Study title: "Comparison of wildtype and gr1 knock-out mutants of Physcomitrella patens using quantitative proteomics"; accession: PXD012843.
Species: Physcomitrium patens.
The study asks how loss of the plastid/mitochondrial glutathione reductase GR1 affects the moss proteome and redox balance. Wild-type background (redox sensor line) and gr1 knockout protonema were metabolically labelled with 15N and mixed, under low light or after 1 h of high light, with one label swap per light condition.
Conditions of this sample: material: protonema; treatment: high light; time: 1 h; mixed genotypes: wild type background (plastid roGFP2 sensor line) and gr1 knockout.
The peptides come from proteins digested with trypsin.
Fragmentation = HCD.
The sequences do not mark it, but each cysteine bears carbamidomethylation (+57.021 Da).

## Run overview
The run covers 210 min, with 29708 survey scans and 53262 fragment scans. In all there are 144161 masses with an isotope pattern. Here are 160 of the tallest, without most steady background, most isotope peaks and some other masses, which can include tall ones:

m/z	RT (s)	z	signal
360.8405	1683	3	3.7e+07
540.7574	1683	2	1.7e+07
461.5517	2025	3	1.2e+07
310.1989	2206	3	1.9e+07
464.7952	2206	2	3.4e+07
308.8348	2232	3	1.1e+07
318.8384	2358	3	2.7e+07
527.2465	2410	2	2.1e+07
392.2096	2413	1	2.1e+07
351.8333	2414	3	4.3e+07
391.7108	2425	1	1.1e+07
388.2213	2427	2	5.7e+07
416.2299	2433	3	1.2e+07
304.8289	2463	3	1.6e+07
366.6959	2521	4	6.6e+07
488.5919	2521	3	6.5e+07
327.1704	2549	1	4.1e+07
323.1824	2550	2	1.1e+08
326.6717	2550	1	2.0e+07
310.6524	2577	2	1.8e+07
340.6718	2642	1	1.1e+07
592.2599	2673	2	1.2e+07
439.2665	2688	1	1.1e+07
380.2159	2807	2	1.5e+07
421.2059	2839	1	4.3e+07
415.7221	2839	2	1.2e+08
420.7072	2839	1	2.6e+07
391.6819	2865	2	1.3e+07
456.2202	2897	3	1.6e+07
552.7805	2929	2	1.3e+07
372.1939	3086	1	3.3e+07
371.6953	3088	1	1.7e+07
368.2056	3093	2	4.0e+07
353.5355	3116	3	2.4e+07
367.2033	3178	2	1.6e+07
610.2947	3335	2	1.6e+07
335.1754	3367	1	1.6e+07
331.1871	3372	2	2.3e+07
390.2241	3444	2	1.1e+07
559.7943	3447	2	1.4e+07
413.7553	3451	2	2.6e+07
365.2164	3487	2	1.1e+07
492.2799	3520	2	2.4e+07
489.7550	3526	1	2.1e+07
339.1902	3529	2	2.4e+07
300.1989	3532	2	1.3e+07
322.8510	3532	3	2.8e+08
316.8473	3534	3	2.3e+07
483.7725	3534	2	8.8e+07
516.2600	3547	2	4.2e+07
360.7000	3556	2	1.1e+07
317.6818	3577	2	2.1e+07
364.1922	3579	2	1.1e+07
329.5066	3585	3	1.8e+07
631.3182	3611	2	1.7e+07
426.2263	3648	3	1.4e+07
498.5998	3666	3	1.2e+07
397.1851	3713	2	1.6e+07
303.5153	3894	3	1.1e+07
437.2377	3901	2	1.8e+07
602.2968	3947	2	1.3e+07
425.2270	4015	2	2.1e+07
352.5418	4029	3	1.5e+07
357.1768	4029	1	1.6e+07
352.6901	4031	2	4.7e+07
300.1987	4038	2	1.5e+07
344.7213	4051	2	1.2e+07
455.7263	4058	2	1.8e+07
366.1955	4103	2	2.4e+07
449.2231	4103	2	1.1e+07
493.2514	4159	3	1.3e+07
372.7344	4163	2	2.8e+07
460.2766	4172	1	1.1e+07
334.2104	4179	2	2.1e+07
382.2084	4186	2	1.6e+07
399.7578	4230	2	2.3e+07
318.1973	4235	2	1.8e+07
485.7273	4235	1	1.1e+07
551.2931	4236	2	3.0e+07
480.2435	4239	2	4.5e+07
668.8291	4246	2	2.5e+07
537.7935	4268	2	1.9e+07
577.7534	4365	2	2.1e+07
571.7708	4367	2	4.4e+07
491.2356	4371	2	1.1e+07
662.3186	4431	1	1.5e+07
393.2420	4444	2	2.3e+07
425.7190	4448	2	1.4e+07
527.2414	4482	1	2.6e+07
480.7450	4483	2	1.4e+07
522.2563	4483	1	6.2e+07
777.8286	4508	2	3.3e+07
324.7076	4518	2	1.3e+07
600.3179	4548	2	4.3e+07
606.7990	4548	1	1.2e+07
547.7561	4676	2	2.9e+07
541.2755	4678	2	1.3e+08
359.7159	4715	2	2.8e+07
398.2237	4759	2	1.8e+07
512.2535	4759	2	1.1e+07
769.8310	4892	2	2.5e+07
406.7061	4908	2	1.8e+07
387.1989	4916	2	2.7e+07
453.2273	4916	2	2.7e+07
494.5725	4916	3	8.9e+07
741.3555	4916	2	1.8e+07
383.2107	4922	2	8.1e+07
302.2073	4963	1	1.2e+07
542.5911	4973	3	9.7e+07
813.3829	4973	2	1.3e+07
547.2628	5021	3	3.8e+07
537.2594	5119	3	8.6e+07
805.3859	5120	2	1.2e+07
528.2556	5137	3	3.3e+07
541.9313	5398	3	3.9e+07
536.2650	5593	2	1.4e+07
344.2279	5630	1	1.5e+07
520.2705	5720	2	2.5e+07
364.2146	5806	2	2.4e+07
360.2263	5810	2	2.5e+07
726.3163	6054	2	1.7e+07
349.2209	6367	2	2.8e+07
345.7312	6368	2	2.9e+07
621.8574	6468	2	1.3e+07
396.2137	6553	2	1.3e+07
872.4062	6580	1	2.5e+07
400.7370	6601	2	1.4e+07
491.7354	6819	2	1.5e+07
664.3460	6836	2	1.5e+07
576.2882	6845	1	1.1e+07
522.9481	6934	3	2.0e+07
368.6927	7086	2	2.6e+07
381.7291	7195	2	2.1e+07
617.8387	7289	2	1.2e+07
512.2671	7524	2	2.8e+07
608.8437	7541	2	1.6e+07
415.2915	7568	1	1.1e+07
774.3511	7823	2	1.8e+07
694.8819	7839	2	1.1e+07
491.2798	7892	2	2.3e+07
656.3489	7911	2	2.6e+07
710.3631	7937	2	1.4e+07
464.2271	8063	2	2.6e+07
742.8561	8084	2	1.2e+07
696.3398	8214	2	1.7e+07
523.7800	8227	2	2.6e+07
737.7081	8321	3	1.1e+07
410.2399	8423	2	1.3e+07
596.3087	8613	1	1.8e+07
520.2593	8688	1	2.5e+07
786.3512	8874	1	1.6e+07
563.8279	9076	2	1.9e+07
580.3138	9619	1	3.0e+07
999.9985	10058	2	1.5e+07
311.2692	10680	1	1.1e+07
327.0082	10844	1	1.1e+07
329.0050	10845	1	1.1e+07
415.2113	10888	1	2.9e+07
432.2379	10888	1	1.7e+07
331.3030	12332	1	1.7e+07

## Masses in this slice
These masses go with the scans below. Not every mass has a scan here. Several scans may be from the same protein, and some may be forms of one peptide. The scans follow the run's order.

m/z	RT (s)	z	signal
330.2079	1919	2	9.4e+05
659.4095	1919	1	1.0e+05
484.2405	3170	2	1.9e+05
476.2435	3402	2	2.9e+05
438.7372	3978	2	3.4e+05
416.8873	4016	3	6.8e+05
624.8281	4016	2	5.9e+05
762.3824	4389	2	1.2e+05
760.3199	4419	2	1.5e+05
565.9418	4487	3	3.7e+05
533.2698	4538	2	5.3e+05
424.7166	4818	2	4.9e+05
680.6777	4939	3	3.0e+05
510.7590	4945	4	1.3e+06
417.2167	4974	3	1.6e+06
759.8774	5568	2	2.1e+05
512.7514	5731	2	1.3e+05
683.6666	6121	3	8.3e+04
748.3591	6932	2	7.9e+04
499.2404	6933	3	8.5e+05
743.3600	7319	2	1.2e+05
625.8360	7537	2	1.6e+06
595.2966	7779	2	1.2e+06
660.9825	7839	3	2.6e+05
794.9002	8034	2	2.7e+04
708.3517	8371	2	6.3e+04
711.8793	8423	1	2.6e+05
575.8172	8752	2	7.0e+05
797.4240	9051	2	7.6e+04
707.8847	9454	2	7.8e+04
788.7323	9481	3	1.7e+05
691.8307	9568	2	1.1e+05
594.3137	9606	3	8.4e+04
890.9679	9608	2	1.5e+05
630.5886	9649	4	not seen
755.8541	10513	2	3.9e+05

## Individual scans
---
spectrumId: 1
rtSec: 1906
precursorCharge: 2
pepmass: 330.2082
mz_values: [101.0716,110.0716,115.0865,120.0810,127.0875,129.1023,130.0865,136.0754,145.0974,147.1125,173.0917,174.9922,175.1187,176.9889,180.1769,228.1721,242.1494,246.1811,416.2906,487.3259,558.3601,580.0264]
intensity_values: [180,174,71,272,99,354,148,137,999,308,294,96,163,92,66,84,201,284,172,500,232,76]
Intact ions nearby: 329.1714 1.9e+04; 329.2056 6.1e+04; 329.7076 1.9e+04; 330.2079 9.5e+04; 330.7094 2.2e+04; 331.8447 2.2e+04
Proposed sequence: TAAGIVK
How sure: 0.99
Runners-up: nothing close
Source protein: Protein disulfide-isomerase (LOC112275022, A0A2K1IN50)
Ions assigned:
145.0974 a2
487.3259 y5
129.1023 y1-H2O
147.1125 y1
173.0917 b2
246.1811 y2
558.3601 y6
242.1494 int(AGI)
416.2906 y4
130.0865 y1-NH3
228.1721 y2-H2O

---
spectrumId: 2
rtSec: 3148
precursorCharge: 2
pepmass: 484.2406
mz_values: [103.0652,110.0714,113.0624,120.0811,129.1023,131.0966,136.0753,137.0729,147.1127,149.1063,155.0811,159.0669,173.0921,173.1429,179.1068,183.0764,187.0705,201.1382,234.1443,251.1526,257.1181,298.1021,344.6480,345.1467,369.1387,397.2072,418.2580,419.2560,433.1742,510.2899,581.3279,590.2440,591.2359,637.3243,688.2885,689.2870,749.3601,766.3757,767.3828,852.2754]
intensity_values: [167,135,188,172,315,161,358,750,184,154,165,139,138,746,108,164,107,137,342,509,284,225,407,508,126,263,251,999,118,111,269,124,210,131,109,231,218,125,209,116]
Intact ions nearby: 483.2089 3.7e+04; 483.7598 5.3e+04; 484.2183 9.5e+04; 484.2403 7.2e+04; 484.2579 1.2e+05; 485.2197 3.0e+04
Proposed sequence: EADAALYSK
How sure: 0.99
Runners-up: nothing close
Source protein: Flotillin-like (LOC112279434, A0A2K1KVH5)
Ions assigned:
136.0753 immonium Y
234.1443 y2
129.1023 y1-H2O
581.3279 y5
397.2072 y3
298.1021 b3-H2O
147.1127 y1
183.0764 b2-H2O
173.0921 a2
369.1387 b4-H2O
510.2899 y4

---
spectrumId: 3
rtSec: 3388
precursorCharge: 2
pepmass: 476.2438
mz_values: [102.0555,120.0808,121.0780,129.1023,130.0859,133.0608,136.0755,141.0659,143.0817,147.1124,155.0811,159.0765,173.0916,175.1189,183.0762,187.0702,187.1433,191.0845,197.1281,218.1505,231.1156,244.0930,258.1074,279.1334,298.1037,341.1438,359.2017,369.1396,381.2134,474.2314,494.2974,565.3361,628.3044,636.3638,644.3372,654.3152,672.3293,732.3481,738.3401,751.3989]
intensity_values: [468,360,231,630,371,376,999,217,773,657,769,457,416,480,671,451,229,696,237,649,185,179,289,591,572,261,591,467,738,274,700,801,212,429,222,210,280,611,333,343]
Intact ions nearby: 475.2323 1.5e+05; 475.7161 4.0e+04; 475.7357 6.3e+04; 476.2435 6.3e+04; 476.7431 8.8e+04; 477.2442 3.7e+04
Proposed sequence: EADAALYAK
How sure: 0.99
Runners-up: nothing close
Source protein: Flotillin-like (LOC112279434, A0A2K1KVH5)
Ions assigned:
136.0755 immonium Y
565.3361 y5
143.0817 int(AA)
381.2134 y3
494.2974 y4
183.0762 b2-H2O
147.1124 y1
218.1505 y2
129.1023 y1-H2O
298.1037 b3-H2O
102.0555 a1
369.1396 b4-H2O
159.0765 int(AD-CO)
187.0702 int(AD)
636.3638 y6
173.0916 a2
130.0859 y1-NH3
751.3989 y7
258.1074 int(ADA)

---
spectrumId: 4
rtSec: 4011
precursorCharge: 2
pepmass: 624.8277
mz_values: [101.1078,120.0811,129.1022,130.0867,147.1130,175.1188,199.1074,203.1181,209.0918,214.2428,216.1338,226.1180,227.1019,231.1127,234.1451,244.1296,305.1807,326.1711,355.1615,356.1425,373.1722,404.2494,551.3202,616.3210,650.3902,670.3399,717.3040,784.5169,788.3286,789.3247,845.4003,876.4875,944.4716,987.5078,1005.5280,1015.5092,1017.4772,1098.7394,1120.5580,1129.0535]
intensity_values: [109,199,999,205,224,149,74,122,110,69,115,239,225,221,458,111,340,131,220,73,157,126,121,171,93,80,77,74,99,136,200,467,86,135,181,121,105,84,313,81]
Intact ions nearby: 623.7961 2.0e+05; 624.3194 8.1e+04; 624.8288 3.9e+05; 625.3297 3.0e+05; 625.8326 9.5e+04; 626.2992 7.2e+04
Proposed sequence: KDEPEVFVASK
How sure: 0.99
Runners-up: nothing close
Source protein: L-ascorbate peroxidase (LOC112285230, A9U1S4)
Ions assigned:
129.1022 y1-H2O
876.4875 y8
234.1451 y2
305.1807 y3
1120.5580 y10
226.1180 b2-H2O
227.1019 b2-NH3
147.1130 y1
355.1615 b3-H2O
130.0867 y1-NH3
845.4003 b7
120.0811 immonium F
1005.5280 y9
616.3210 prec-NH3^2
373.1722 b3
987.5078 y9-H2O
326.1711 int(PEV)
404.2494 y4
551.3202 y5
1015.5092 b9
216.1338 a2
244.1296 b2
101.1078 a1
650.3902 y6
944.4716 b8
356.1425 b3-NH3

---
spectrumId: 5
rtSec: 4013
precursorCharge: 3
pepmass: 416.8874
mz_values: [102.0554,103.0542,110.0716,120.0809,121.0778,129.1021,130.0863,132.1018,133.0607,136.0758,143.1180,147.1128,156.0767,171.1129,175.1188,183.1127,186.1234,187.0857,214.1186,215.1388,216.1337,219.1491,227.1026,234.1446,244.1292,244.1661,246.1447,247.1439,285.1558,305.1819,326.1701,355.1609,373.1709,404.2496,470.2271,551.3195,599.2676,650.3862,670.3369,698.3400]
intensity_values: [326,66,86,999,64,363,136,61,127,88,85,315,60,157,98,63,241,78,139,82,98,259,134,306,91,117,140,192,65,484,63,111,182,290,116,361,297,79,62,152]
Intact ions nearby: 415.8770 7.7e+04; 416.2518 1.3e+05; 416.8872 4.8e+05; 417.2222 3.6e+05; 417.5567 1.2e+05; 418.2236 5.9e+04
Same neutral mass as scan 4, at another charge and at about the same time. Shared peaks include that scan's b2, b3, y1, y2, y3, y4, y5 and y6.
Proposed sequence: KDEPEVFVASK
How sure: 0.99
Runners-up: nothing close
Source protein: L-ascorbate peroxidase (LOC112285230, A9U1S4)
Ions assigned:
120.0809 immonium F
305.1819 y3
129.1021 y1-H2O
551.3195 y5
102.0554 immonium E
147.1128 y1
234.1446 y2
599.2676 b5
404.2496 y4
219.1491 int(VF-CO)
247.1439 int(VF)
373.1709 b3
171.1129 int(VA)
698.3400 b6
130.0863 y1-NH3
227.1026 b2-NH3
470.2271 b4
355.1609 b3-H2O
216.1337 a2
244.1292 b2
143.1180 int(VA-CO)
650.3862 y6
326.1701 int(PEV)
670.3369 a6

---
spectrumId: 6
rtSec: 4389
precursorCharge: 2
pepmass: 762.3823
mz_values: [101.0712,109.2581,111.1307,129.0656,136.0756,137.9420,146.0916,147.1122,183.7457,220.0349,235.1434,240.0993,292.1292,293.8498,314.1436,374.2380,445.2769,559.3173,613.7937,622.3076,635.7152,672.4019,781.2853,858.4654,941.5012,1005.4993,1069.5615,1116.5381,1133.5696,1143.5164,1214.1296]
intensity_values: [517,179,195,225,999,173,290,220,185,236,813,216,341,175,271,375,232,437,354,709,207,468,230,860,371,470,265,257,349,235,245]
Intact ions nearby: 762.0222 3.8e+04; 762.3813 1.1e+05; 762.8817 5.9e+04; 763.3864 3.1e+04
Proposed sequence: VYQQM(+15.99)GEINAGAVK
How sure: 0.99
Runners-up: nothing close
Source protein: Flotillin-like (LOC112279434, A0A2K1KVH5)
Ions assigned:
136.0756 immonium Y
858.4654 y9
235.1434 a2
622.3076 y12-H2O^2
101.0712 immonium Q
1005.4993 y10
672.4019 y7
559.3173 y6
374.2380 y4
941.5012 y10-CH4SO
292.1292 int(YQ)
314.1436 int(NAGA)
1069.5615 y11-CH4SO
1116.5381 y11-NH3
445.2769 y5
129.0656 int(AG)
147.1122 y1

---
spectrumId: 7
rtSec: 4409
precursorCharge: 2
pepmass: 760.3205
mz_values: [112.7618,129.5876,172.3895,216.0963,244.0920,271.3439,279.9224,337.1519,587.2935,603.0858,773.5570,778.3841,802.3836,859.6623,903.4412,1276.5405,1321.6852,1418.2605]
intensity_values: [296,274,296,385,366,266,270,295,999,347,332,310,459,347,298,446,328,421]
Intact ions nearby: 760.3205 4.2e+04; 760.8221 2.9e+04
Proposed sequence: NEEDETSQPEWR
How sure: 0.90
Runners-up: nothing close
Source protein: EndoU domain-containing protein (LOC112291561, A0A2K1JI12)
Ions assigned:
587.2935 y4
802.3836 y6
1276.5405 y10
216.0963 a2
244.0920 b2
903.4412 y7

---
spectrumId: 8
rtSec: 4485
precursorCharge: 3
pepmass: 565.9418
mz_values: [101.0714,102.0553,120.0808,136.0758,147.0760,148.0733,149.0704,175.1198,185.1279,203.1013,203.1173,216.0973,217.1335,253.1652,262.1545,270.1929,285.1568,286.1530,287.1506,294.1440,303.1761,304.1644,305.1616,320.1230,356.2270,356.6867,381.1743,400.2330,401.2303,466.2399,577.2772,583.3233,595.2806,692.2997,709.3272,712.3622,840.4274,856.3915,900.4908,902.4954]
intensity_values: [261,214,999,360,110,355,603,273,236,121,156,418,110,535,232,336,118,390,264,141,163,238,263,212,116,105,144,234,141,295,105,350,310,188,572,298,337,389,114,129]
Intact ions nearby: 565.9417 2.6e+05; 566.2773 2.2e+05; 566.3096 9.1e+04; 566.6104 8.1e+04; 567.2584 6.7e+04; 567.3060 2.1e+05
Proposed sequence: IRPSEEQFNEYQR
How sure: 0.99
Runners-up: nothing close
Source protein: EndoU domain-containing protein (LOC112291561, A0A2K1JI12)
Ions assigned:
120.0808 immonium F
709.3272 y5
253.1652 b2-NH3
286.1530 y2-NH3
856.3915 y6
136.0758 immonium Y
583.3233 b5
840.4274 b7
270.1929 b2
595.2806 y4
712.3622 b6
466.2399 y3
175.1198 y1
101.0714 immonium Q
102.0553 immonium E
692.2997 y5-NH3
303.1761 y2
577.2772 y4-H2O
356.6867 b6^2

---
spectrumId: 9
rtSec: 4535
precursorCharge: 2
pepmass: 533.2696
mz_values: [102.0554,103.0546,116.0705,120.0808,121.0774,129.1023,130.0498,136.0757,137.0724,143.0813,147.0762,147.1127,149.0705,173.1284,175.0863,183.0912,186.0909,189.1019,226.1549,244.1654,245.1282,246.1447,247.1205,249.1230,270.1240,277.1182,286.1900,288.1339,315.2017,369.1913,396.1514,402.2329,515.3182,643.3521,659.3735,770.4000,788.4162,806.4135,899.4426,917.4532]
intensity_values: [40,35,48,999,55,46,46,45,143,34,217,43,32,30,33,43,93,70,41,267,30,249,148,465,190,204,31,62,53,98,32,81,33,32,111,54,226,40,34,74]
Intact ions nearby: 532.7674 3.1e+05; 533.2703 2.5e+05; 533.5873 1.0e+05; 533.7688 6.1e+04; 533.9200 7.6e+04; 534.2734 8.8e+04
Proposed sequence: FEEGSISAPK via the M+1 peak
How sure: 0.99
Runners-up: nothing close
Source protein: Plastid lipid-associated protein/fibrillin conserved domain-containing protein (LOC112292054, A0A2K1JBW0)
Ions assigned:
120.0808 immonium F
249.1230 a2
244.1654 y2
788.4162 y8
277.1182 b2
659.3735 y7
402.2329 y4
917.4532 y9
770.4000 y8-H2O
315.2017 y3
129.1023 y1-H2O
147.1127 y1
226.1549 y2-H2O
102.0554 immonium E
899.4426 y9-H2O
515.3182 y5

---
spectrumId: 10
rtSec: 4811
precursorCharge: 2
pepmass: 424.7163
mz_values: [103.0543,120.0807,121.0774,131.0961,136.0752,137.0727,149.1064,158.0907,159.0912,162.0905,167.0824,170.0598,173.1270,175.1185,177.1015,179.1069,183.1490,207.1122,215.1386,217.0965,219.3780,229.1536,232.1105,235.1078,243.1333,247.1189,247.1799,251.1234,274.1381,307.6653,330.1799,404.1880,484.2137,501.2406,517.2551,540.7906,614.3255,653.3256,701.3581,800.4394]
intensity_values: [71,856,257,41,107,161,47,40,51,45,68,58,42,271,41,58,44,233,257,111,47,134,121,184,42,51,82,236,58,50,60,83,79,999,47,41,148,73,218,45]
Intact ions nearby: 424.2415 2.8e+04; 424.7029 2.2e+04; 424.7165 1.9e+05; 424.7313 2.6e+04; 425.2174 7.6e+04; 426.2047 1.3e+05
Proposed sequence: FSIPNDR
How sure: 0.99
Runners-up: nothing close
Source protein: Plastid lipid-associated protein/fibrillin conserved domain-containing protein (LOC112292054, A0A2K1JBW0)
Ions assigned:
501.2406 y4
120.0807 immonium F
175.1185 y1
251.1234 y4^2
207.1122 a2
701.3581 y6
235.1078 b2
614.3255 y5
217.0965 b2-H2O
404.1880 y3
484.2137 y4-NH3
330.1799 b3-H2O
307.6653 y5^2
158.0907 y1-NH3

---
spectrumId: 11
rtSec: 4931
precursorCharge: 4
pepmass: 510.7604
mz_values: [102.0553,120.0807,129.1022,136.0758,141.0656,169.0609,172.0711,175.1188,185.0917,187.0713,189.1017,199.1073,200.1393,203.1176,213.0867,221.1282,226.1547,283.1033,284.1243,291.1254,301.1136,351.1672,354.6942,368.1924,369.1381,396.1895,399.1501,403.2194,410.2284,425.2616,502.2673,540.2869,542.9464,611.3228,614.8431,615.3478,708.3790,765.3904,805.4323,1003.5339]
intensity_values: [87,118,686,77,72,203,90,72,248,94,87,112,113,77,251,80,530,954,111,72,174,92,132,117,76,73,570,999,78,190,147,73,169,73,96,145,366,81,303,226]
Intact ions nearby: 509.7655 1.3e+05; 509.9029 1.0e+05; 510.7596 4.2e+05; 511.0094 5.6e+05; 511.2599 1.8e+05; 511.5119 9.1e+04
Proposed sequence: EGNLPDADPKPTPPADHLR
How sure: 0.99
Runners-up: nothing close
Source protein: L-ascorbate peroxidase (LOC112285230, A9U1S4)
Ions assigned:
403.2194 y7^2
283.1033 b3-H2O
399.1501 int(PDAD)
226.1547 int(PK)
708.3790 y6
805.4323 y7
213.0867 int(PD)
185.0917 int(PD-CO)
1003.5339 y9
169.0609 b2-H2O
425.2616 y3
301.1136 b3
542.9464 y15^3
502.2673 y9^2
615.3478 y11^2 isotope
354.6942 y6^2
199.1073 int(PT)
284.1243 int(PDA)
614.8431 y11^2
187.0713 b2
172.0711 int(GN)
102.0553 a1
765.3904 y14^2
410.2284 y11^3
396.1895 b4-H2O
540.2869 y4
611.3228 y5
175.1188 y1

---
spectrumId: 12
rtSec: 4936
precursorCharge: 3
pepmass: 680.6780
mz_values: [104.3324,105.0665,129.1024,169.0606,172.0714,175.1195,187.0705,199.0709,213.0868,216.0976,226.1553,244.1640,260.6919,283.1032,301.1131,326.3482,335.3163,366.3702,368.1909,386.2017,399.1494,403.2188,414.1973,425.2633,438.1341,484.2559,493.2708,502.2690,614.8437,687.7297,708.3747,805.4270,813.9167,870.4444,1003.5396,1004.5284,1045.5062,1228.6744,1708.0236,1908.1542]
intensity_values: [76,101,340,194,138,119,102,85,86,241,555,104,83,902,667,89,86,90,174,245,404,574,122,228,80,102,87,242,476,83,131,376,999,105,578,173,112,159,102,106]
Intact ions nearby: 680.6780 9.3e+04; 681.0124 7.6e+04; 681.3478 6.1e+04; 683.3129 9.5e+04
Same neutral mass as scan 11, at another charge and at about the same time. Shared peaks include that scan's y1, y3, y6, y7, y7^2, y9, y9^2 and y11^2.
Proposed sequence: EGNLPDADPKPTPPADHLR
How sure: 0.99
Runners-up: nothing close
Source protein: L-ascorbate peroxidase (LOC112285230, A9U1S4)
Ions assigned:
813.9167 y15^2
283.1032 b3-H2O
301.1131 b3
1003.5396 y9
403.2188 y7^2
226.1553 int(PK)
614.8437 y11^2
399.1494 int(PDAD)
805.4270 y7
386.2017 a4
502.2690 y9^2
425.2633 y3
169.0606 b2-H2O
1228.6744 y11
172.0714 int(GN)
708.3747 y6
414.1973 b4
175.1195 y1
870.4444 y16^2
187.0705 b2
493.2708 y9-H2O^2
213.0868 int(PD)

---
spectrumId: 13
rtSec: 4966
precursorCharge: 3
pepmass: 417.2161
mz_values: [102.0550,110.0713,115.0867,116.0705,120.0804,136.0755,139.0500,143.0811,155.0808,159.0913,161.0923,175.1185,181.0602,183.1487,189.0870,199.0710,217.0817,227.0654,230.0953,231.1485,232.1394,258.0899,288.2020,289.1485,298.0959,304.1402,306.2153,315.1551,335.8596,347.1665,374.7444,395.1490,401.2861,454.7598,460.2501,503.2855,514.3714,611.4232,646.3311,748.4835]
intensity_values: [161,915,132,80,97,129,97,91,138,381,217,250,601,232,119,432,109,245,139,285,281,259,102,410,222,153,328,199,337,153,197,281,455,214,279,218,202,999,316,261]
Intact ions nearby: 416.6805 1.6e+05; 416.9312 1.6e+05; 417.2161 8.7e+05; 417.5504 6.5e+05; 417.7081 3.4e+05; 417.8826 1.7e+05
Proposed sequence: EDPCHPILIR
How sure: 0.99
Runners-up: nothing close
Source protein: L-ascorbate peroxidase (LOC112285230, A9U1S4)
Ions assigned:
611.4232 y5
110.0713 immonium H
401.2861 y3
335.8596 y8^3
306.2153 y5^2
395.1490 int(PCH)
748.4835 y6
258.0899 int(PC)
175.1185 y1
227.0654 b2-H2O
298.0959 int(CH)
503.2855 y8^2
454.7598 y7^2
514.3714 y4
374.7444 y6^2
102.0550 a1
230.0953 int(PC-CO)
217.0817 a2
288.2020 y2

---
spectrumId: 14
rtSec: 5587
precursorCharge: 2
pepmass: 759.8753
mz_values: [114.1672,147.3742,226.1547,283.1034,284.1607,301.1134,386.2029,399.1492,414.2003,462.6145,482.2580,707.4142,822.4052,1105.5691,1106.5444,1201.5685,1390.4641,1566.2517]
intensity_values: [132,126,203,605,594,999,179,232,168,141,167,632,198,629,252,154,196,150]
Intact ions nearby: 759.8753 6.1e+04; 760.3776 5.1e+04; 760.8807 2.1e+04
Relative to scan 12, the neutral mass is about 521.28 Da lighter. The peaks in common include scan 12's b3 and b4. Moved by the same mass: scan 12's y9 to 482.2580 (y5 here), y11 to 707.4142 (y7 here).
Proposed sequence: EGNLPDADPKPTPPA
How sure: 0.90
Runners-up: nothing close
Source protein: L-ascorbate peroxidase (LOC112285230, A9U1S4)
Ions assigned:
301.1134 b3
707.4142 y7
1105.5691 y11
283.1034 b3-H2O
284.1607 y3
399.1492 int(PDAD)
226.1547 int(PK)
386.2029 a4
414.2003 b4
482.2580 y5

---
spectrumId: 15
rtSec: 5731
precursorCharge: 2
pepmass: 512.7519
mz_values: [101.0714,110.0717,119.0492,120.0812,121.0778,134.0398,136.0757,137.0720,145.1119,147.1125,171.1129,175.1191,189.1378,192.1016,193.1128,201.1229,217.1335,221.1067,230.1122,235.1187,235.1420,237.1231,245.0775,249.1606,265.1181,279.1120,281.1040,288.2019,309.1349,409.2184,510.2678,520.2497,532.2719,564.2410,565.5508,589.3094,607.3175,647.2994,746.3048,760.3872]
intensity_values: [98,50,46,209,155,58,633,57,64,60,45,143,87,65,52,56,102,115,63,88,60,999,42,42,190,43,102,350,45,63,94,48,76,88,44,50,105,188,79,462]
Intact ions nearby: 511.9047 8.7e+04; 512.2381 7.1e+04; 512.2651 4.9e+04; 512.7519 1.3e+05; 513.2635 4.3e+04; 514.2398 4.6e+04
Proposed sequence: TYLDEDLR
How sure: 0.99
Runners-up: nothing close
Source protein: Plastid lipid-associated protein/fibrillin conserved domain-containing protein (LOC112292054, A0A2K1JBW0)
Ions assigned:
237.1231 a2
136.0757 immonium Y
760.3872 y6
288.2019 y2
265.1181 b2
647.2994 y5
175.1191 y1
532.2719 y4
245.0775 int(DE)

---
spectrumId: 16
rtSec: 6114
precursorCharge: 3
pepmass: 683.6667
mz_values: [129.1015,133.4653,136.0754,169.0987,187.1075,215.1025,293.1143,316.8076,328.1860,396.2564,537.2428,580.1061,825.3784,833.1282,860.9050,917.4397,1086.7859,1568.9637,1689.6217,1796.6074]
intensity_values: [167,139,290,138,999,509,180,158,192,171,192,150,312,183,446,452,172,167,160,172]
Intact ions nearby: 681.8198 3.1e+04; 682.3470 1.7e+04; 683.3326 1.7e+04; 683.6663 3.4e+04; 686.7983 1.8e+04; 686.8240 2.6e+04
Proposed sequence: DVLASLQTDEGKNDDQATK via the M+1 peak
How sure: 0.60
Runners-up: nothing close
Source protein: 26S proteasome non-ATPase regulatory subunit 4 homolog (Mcb1, Q9LM05), if the peptide is right
Ions assigned:
187.1075 a2
215.1025 b2
917.4397 y17^2
860.9050 y16^2
825.3784 y15^2
328.1860 b3
129.1015 y1-H2O

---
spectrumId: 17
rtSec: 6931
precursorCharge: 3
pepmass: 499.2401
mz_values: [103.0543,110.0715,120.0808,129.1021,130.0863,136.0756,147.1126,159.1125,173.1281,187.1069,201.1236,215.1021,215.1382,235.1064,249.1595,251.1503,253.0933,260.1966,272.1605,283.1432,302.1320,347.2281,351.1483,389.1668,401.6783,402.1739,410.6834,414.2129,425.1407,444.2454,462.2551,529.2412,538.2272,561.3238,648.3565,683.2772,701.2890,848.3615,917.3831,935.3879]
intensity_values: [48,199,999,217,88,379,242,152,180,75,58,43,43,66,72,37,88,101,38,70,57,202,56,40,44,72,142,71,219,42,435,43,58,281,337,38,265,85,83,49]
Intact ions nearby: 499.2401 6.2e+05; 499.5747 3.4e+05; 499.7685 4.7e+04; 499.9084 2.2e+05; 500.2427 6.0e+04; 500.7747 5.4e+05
Proposed sequence: YLHDGDFSVDSLK
How sure: 0.99
Runners-up: nothing close
Source protein: Protein disulfide-isomerase (LOC112275022, A0A2K1IN50)
Ions assigned:
120.0808 immonium F
462.2551 y4
136.0756 immonium Y
648.3565 y6
561.3238 y5
701.2890 b6
147.1126 y1
425.1407 int(HDGD)
129.1021 y1-H2O
347.2281 y3
110.0715 immonium H
173.1281 int(SL-CO)
159.1125 int(SV-CO)
260.1966 y2
253.0933 int(HD)
130.0863 y1-NH3
848.3615 b7
917.3831 b8-H2O
187.1069 int(SV)
249.1595 a2
414.2129 b3
235.1064 int(FS)
201.1236 int(SL)
302.1320 int(SVD)
351.1483 b6^2
935.3879 b8
215.1021 int(VD)
529.2412 b4
444.2454 y4-H2O
389.1668 int(SVDS)
683.2772 b6-H2O
272.1605 y5-H2O^2
251.1503 int(LH)

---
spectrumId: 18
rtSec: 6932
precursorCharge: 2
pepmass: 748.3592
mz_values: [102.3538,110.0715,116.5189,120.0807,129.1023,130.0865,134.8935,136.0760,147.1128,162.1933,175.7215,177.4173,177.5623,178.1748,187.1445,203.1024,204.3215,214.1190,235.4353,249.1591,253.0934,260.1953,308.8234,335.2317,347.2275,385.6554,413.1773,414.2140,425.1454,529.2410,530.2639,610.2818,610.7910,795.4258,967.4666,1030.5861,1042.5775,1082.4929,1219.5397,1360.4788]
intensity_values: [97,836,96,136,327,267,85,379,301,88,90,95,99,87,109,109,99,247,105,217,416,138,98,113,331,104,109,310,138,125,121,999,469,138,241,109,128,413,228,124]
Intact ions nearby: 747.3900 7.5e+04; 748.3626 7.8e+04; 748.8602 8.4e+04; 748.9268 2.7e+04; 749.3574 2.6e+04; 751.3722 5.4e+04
Same neutral mass as scan 17, at another charge and at about the same time. Shared peaks include scan 17's b3, b4, y1, y2 and y3.
Proposed sequence: YLHDGDFSVDSLK
How sure: 0.99
Runners-up: nothing close
Source protein: Protein disulfide-isomerase (LOC112275022, A0A2K1IN50)
Ions assigned:
610.2818 y11^2
110.0715 immonium H
253.0934 int(HD)
1082.4929 y10
136.0760 immonium Y
347.2275 y3
129.1023 y1-H2O
414.2140 b3
147.1128 y1
130.0865 y1-NH3
967.4666 y9
1219.5397 y11
249.1591 a2
260.1953 y2
795.4258 y7
120.0807 immonium F
529.2410 b4

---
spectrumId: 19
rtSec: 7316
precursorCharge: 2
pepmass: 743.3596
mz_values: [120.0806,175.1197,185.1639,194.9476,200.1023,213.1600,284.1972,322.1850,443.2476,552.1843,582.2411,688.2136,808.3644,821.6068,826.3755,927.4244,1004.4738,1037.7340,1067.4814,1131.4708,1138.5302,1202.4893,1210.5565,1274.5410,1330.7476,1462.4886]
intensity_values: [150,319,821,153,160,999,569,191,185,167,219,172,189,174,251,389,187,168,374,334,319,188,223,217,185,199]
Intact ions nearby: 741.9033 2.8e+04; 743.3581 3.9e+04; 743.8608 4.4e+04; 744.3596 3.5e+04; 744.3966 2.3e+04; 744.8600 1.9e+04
Proposed sequence: VLAAGM(+15.99)TM(+15.99)EDIFR
How sure: 0.99
Runners-up: nothing close
Source protein: Flotillin-like (LOC112279434, A0A2K1KVH5)
Ions assigned:
213.1600 b2
185.1639 a2
284.1972 b3
927.4244 y7
1067.4814 y9-CH4SO
1131.4708 y9
175.1197 y1
826.3755 y6
322.1850 y2
808.3644 y6-H2O
200.1023 int(AAG)
120.0806 immonium F

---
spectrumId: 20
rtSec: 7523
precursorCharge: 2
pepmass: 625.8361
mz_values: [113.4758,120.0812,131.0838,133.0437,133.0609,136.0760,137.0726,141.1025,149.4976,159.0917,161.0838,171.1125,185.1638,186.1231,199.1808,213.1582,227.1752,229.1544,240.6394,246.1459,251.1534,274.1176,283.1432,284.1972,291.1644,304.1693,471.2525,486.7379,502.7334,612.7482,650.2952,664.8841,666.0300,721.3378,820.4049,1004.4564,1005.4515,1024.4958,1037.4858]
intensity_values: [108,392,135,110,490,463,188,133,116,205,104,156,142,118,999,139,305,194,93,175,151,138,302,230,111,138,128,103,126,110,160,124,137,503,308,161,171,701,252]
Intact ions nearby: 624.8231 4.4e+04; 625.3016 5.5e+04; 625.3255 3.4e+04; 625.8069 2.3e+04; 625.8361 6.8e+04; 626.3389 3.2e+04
Proposed sequence: LLGFVAEETSGK
How sure: 0.99
Runners-up: nothing close
Source protein: Protein disulfide-isomerase (LOC112275022, A0A2K1IN50)
Ions assigned:
199.1808 a2
1024.4958 y10
721.3378 y7
120.0812 immonium F
820.4049 y8
227.1752 b2
284.1972 b3
650.2952 y6
171.1125 int(LG)
186.1231 y2-H2O
291.1644 y3

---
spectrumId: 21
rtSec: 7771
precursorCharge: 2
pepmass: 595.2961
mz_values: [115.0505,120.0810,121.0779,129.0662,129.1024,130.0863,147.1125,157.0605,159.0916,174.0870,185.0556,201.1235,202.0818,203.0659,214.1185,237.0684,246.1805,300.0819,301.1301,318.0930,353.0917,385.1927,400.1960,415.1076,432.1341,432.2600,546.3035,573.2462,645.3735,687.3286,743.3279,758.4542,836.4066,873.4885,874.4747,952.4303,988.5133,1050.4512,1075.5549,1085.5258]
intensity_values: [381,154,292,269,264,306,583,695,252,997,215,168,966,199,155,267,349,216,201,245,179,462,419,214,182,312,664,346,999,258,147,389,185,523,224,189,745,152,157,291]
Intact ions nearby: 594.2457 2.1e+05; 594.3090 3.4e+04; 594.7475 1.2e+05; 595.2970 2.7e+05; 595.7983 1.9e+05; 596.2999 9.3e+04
Proposed sequence: NSDDIVNWVK
How sure: 0.99
Runners-up: nothing close
Source protein: Protein disulfide-isomerase (LOC112275022, A0A2K1IN50)
Ions assigned:
645.3735 y5
174.0870 a2
202.0818 b2
988.5133 y8
546.3035 y4
147.1125 y1
873.4885 y7
400.1960 int(VNW)
758.4542 y6
246.1805 y2
432.2600 y3
130.0863 y1-NH3
129.1024 y1-H2O
159.0916 immonium W
318.0930 int(SDD)
300.0819 b3-NH3
185.0556 b2-NH3
415.1076 b4-NH3
301.1301 int(NW)
203.0659 int(SD)
432.1341 b4
214.1185 int(VN)

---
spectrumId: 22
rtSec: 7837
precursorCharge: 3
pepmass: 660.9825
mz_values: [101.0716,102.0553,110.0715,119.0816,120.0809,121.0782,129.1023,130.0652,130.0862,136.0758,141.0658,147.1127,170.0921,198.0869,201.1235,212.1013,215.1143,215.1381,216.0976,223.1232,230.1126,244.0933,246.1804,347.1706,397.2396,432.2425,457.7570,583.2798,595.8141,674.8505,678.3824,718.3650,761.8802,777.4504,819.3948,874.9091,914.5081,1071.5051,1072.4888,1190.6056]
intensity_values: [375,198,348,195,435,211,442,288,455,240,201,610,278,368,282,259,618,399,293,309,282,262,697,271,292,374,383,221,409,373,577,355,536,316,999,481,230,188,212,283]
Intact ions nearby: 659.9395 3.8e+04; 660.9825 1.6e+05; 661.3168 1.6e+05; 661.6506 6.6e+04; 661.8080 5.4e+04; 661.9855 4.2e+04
Proposed sequence: GGTQDSSSAFEHVFVGEVK
How sure: 0.99
Runners-up: nothing close
Source protein: EndoU domain-containing protein (LOC112291561, A0A2K1JI12)
Ions assigned:
819.3948 y15^2
246.1804 y2
147.1127 y1
678.3824 y6
761.8802 y14^2
874.9091 y16-NH3^2
130.0862 y1-NH3
129.1023 y1-H2O
120.0809 immonium F
595.8141 y10^2
457.7570 y8^2
101.0716 immonium Q
432.2425 y4
674.8505 y12^2
198.0869 b3-H2O
718.3650 y13^2
110.0715 immonium H
777.4504 y7
216.0976 b3
230.1126 int(TQ)
244.0933 int(QD)
212.1013 int(TQ-H2O)
914.5081 y8
102.0553 immonium E

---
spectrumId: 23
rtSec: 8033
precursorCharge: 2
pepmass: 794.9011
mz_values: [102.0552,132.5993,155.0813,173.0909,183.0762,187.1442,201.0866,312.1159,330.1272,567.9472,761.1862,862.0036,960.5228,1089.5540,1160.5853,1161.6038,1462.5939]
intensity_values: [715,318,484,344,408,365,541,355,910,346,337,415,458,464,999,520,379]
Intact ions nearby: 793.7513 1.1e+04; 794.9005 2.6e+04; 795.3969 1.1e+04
Proposed sequence: EAEVAEANAELAIMK
How sure: 0.90
Runners-up: nothing close
Source protein: Flotillin-like (LOC112279434, A0A2K1KVH5)
Ions assigned:
1160.5853 y11
330.1272 b3
102.0552 a1
201.0866 b2
1089.5540 y10
960.5228 y9
183.0762 b2-H2O
312.1159 b3-H2O
173.0909 a2

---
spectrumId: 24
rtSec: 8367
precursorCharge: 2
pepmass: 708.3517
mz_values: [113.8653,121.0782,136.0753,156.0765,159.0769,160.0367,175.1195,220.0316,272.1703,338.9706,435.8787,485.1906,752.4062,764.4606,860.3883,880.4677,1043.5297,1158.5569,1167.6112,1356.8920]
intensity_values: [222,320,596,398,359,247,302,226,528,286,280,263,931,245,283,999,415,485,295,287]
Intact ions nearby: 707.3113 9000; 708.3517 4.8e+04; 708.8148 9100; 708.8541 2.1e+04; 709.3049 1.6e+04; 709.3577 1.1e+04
Proposed sequence: GTVDYQGYIFPR
How sure: 0.99
Runners-up: nothing close
Source protein: EndoU domain-containing protein (LOC112291561, A0A2K1JI12)
Ions assigned:
880.4677 y7
752.4062 y6
136.0753 immonium Y
272.1703 y2
1158.5569 y9
1043.5297 y8
159.0769 b2
175.1195 y1

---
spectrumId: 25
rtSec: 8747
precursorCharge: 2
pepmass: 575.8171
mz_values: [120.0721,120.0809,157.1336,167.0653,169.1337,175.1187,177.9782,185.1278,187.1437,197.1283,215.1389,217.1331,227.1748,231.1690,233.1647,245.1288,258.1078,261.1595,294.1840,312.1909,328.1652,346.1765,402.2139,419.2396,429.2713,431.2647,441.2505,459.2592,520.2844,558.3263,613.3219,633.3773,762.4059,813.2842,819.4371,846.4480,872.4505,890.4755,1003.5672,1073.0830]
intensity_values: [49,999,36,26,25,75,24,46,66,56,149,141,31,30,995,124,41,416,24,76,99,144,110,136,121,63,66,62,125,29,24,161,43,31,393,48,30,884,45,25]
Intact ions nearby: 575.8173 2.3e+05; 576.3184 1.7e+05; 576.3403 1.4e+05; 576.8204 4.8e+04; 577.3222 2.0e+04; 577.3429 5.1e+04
Proposed sequence: FLAGELTPFR
How sure: 0.99
Runners-up: nothing close
Source protein: Protein disulfide-isomerase (LOC112275022, A0A2K1IN50)
Ions assigned:
120.0809 immonium F
233.1647 a2
890.4755 y8
261.1595 b2
819.4371 y7
633.3773 y5
215.1389 int(LT)
346.1765 int(TPF)
217.1331 int(PF-CO)
419.2396 y3
520.2844 y4
245.1288 int(PF)
402.2139 y3-NH3
328.1652 int(TPF-H2O)
312.1909 int(LTP)
175.1187 y1
187.1437 int(LT-CO)
459.2592 int(LTPF)
197.1283 int(LT-H2O)
185.1278 int(LA)
1003.5672 y9
762.4059 y6
258.1078 int(AGE)
157.1336 int(LA-CO)
872.4505 y8-H2O

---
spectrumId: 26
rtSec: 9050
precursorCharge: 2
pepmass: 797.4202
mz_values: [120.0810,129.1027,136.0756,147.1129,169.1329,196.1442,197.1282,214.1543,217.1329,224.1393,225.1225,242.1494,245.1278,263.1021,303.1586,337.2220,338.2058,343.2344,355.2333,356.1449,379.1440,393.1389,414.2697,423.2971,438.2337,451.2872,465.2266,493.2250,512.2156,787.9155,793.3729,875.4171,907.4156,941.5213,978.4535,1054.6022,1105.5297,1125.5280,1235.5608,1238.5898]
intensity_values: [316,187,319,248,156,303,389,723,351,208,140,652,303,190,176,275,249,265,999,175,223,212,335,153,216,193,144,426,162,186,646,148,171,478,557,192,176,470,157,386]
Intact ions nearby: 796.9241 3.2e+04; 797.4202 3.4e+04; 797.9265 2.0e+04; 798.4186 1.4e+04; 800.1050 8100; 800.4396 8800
Proposed sequence: QLLLFANPEEYQK via the M+1 peak
How sure: 0.99
Runners-up: nothing close
Source protein: Protein disulfide-isomerase (LOC112275022, A0A2K1IN50)
Ions assigned:
355.2333 b3
214.1543 a2
242.1494 b2
793.3729 y6
978.4535 y8
1125.5280 y9
1238.5898 y10
136.0756 immonium Y
120.0810 immonium F
337.2220 b3-H2O
338.2058 b3-NH3
147.1129 y1
438.2337 y3
224.1393 b2-H2O
451.2872 b4-NH3
129.1027 y1-H2O
787.9155 prec-H2O^2
356.1449 int(PEE)
907.4156 y7
225.1225 b2-NH3

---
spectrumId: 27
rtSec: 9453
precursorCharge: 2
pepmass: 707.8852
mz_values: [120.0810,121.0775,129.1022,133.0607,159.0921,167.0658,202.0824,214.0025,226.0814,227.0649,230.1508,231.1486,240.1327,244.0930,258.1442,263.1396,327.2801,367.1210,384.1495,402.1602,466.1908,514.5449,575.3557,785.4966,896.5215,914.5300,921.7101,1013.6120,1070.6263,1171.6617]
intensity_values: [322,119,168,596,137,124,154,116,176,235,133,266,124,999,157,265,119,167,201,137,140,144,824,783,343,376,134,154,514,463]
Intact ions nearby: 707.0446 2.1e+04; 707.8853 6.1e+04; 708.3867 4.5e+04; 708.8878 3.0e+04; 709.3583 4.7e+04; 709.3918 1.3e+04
Proposed sequence: DQTGVEPLPFLAK
How sure: 0.99
Runners-up: nothing close
Source protein: Flotillin-like (LOC112279434, A0A2K1KVH5)
Ions assigned:
244.0930 b2
575.3557 y5
785.4966 y7
1070.6263 y10
1171.6617 y11
914.5300 y8
896.5215 y8-H2O
120.0810 immonium F
227.0649 b2-NH3
384.1495 b4-H2O
226.0814 b2-H2O
129.1022 y1-H2O
258.1442 int(TGV)
1013.6120 y9
402.1602 b4
240.1327 int(TGV-H2O)

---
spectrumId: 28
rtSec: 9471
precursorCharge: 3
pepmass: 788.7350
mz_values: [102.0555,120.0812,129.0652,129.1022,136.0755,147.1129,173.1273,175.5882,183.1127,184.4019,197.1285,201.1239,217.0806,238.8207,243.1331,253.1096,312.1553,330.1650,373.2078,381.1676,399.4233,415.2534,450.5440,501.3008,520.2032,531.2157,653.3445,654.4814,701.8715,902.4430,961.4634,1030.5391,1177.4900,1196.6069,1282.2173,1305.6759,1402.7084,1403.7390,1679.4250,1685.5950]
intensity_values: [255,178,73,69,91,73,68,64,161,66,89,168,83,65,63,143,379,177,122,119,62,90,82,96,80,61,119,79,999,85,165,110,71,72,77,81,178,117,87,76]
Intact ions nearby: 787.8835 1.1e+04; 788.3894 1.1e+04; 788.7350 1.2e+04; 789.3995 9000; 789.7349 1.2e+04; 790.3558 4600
Proposed sequence: LSEIGAEFDPPQGFFLDKPEK
How sure: 0.90
Runners-up: nothing close
Source protein: L-ascorbate peroxidase (LOC112285230, A9U1S4)
Ions assigned:
701.8715 y12^2
312.1553 b3-H2O
102.0555 immonium E
120.0812 immonium F
330.1650 b3
201.1239 b2
961.4634 y17^2
183.1127 b2-H2O
373.2078 y3
653.3445 y11^2
501.3008 y4
217.0806 int(SE)
1305.6759 y11
147.1129 y1
129.0652 int(GA)
129.1022 y1-H2O
173.1273 a2
243.1331 int(EI)

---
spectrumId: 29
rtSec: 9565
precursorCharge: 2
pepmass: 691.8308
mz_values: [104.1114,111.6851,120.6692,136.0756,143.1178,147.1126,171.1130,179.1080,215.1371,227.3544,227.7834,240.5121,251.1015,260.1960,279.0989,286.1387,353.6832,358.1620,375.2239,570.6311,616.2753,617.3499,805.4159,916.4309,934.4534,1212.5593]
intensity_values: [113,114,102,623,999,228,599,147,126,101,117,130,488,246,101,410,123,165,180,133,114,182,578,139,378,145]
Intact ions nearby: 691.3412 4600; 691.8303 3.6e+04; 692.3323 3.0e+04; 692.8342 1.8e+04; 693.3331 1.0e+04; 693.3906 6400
Proposed sequence: GLDYEGMLEDLK
How sure: 0.99
Runners-up: nothing close
Source protein: Aspartate aminotransferase (LOC112274424, A0A2K1IRV4)
Ions assigned:
143.1178 a2
136.0756 immonium Y
171.1130 b2
805.4159 y7
251.1015 int(DY-CO)
286.1387 b3
934.4534 y8
260.1960 y2
147.1126 y1
617.3499 y5
375.2239 y3
358.1620 int(LED)
1212.5593 y10
279.0989 int(DY)

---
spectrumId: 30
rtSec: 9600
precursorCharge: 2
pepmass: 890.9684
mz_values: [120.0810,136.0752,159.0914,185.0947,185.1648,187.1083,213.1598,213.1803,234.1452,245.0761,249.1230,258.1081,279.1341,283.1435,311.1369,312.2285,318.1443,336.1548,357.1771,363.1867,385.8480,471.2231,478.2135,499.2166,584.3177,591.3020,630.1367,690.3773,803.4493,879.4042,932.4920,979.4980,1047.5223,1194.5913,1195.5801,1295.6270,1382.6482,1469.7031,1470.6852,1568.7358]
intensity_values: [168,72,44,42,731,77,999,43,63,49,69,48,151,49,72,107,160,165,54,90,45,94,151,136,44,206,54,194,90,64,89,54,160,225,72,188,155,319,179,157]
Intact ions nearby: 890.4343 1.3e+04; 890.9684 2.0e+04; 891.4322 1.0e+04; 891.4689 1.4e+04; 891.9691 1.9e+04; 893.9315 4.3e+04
Proposed sequence: IVVSSTFDEIVLDESK
How sure: 0.99
Runners-up: nothing close
Source protein: Protein disulfide-isomerase (LOC112275022, A0A2K1IN50)
Ions assigned:
213.1598 b2
185.1648 a2
1469.7031 y13
1194.5913 y10
591.3020 y5
690.3773 y6
1295.6270 y11
120.0810 immonium F
336.1548 int(STF)
1047.5223 y9
318.1443 int(STF-H2O)
478.2135 y4
312.2285 b3
803.4493 y7
363.1867 y3
932.4920 y8
187.1083 int(VS)
249.1230 int(TF)
234.1452 y2
245.0761 int(DE)

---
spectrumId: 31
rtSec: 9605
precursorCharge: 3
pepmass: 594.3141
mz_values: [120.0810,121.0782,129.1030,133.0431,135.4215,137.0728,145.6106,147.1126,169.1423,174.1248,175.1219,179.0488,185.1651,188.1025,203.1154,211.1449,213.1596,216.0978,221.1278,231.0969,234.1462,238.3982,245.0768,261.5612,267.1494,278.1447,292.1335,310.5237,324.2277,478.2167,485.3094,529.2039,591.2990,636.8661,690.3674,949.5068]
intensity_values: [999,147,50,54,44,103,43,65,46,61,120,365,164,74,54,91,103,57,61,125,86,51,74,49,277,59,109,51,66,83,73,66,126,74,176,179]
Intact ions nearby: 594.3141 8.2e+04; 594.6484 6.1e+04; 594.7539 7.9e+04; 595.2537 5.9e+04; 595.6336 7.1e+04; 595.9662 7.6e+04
Same neutral mass as scan 30, at another charge and at about the same time. The peaks in common include scan 30's b2, y2, y4, y5 and y6.
Proposed sequence: IVVSSTFDEIVLDESK
How sure: 0.90
Runners-up: nothing close
Source protein: Protein disulfide-isomerase (LOC112275022, A0A2K1IN50)
Ions assigned:
120.0810 immonium F
690.3674 y6
185.1651 a2
591.2990 y5
231.0969 y4-NH3^2
213.1596 b2
234.1462 y2
478.2167 y4
245.0768 int(DE)
147.1126 y1
129.1030 y1-H2O

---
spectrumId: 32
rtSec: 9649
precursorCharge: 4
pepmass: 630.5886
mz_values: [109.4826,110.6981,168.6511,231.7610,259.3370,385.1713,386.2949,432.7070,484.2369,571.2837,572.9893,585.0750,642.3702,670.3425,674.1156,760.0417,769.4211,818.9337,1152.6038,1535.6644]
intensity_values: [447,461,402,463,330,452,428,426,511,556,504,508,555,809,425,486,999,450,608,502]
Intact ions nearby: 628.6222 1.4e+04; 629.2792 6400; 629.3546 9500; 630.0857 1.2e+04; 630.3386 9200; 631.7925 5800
Proposed sequence: RDADLVVLPTDAVLFEDPEFKK via the M+2 peak
How sure: 0.60
Runners-up: nothing close
Source protein: L-ascorbate peroxidase (LOC112285230, A9U1S4), if the peptide is right
Ions assigned:
769.4211 b7
670.3425 b6
1152.6038 y9
571.2837 b5
484.2369 int(PTDAV)
385.1713 int(PTDA)

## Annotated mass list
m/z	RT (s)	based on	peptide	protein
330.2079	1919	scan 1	TAAGIVK	Protein disulfide-isomerase (A0A2K1IN50)
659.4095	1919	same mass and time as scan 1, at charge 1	TAAGIVK	Protein disulfide-isomerase (A0A2K1IN50)
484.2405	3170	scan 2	EADAALYSK	Flotillin-like (A0A2K1KVH5)
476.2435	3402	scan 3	EADAALYAK	Flotillin-like (A0A2K1KVH5)
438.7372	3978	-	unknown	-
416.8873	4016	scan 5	KDEPEVFVASK	L-ascorbate peroxidase (A9U1S4)
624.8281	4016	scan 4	KDEPEVFVASK	L-ascorbate peroxidase (A9U1S4)
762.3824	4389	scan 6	VYQQM(+15.99)GEINAGAVK	Flotillin-like (A0A2K1KVH5)
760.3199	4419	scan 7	NEEDETSQPEWR	EndoU domain-containing protein (A0A2K1JI12)
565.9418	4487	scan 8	IRPSEEQFNEYQR	EndoU domain-containing protein (A0A2K1JI12)
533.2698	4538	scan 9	FEEGSISAPK via the M+1 peak	Plastid lipid-associated protein/fibrillin conserved domain-containing protein (A0A2K1JBW0)
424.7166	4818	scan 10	FSIPNDR	Plastid lipid-associated protein/fibrillin conserved domain-containing protein (A0A2K1JBW0)
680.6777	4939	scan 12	EGNLPDADPKPTPPADHLR	L-ascorbate peroxidase (A9U1S4)
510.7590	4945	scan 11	EGNLPDADPKPTPPADHLR	L-ascorbate peroxidase (A9U1S4)
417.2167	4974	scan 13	EDPCHPILIR	L-ascorbate peroxidase (A9U1S4)
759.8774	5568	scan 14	EGNLPDADPKPTPPA	L-ascorbate peroxidase (A9U1S4)
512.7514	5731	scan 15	TYLDEDLR	Plastid lipid-associated protein/fibrillin conserved domain-containing protein (A0A2K1JBW0)
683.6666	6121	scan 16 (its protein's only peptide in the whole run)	DVLASLQTDEGKNDDQATK via the M+1 peak (uncertain)	Mcb1, if the peptide is right (rests on one peptide)
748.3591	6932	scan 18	YLHDGDFSVDSLK	Protein disulfide-isomerase (A0A2K1IN50)
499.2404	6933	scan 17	YLHDGDFSVDSLK	Protein disulfide-isomerase (A0A2K1IN50)
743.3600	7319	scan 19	VLAAGM(+15.99)TM(+15.99)EDIFR	Flotillin-like (A0A2K1KVH5)
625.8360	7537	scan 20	LLGFVAEETSGK	Protein disulfide-isomerase (A0A2K1IN50)
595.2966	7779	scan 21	NSDDIVNWVK	Protein disulfide-isomerase (A0A2K1IN50)
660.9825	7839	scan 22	GGTQDSSSAFEHVFVGEVK	EndoU domain-containing protein (A0A2K1JI12)
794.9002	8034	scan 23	EAEVAEANAELAIMK	Flotillin-like (A0A2K1KVH5)
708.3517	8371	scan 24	GTVDYQGYIFPR	EndoU domain-containing protein (A0A2K1JI12)
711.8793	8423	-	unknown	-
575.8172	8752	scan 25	FLAGELTPFR	Protein disulfide-isomerase (A0A2K1IN50)
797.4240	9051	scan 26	QLLLFANPEEYQK via the M+1 peak	Protein disulfide-isomerase (A0A2K1IN50)
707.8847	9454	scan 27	DQTGVEPLPFLAK	Flotillin-like (A0A2K1KVH5)
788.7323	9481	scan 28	LSEIGAEFDPPQGFFLDKPEK	L-ascorbate peroxidase (A9U1S4)
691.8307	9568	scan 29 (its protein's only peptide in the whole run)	GLDYEGMLEDLK	Aspartate aminotransferase (A0A2K1IRV4) (rests on one peptide)
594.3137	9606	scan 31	IVVSSTFDEIVLDESK	Protein disulfide-isomerase (A0A2K1IN50)
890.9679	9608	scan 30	IVVSSTFDEIVLDESK	Protein disulfide-isomerase (A0A2K1IN50)
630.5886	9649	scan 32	RDADLVVLPTDAVLFEDPEFKK via the M+2 peak (uncertain)	L-ascorbate peroxidase (A9U1S4), if the peptide is right
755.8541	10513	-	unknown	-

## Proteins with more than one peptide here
- Scans 1, 17, 18, 20, 21, 25, 26, 30 and 31: 7 peptides of Protein disulfide-isomerase (LOC112275022, A0A2K1IN50). These scans cover residues 159-168, 296-308, 353-377, 383-392, 407-422 and 499-505 of its 572 residues.
- Scans 2, 3, 6, 19, 23 and 27: 6 peptides of Flotillin-like (LOC112279434, A0A2K1KVH5). These scans cover residues 108-120, 239-253, 352-360, 363-371, 413-426 and 466-478 of its 482 residues.
- Scans 4, 5, 11, 12, 13, 14 and 28: 5 peptides of L-ascorbate peroxidase (LOC112285230, A9U1S4). These scans cover residues 110-119, 216-234 and 349-380 of its 440 residues. Scan 32 may belong here too.
- Scans 7, 8, 22 and 24: 4 peptides of EndoU domain-containing protein (LOC112291561, A0A2K1JI12). These scans cover residues 103-114, 181-193, 350-368 and 389-400 of its 484 residues.
- Scans 9, 10 and 15: 3 peptides of Plastid lipid-associated protein/fibrillin conserved domain-containing protein (LOC112292054, A0A2K1JBW0). These scans cover residues 280-289, 338-344 and 352-359 of its 380 residues.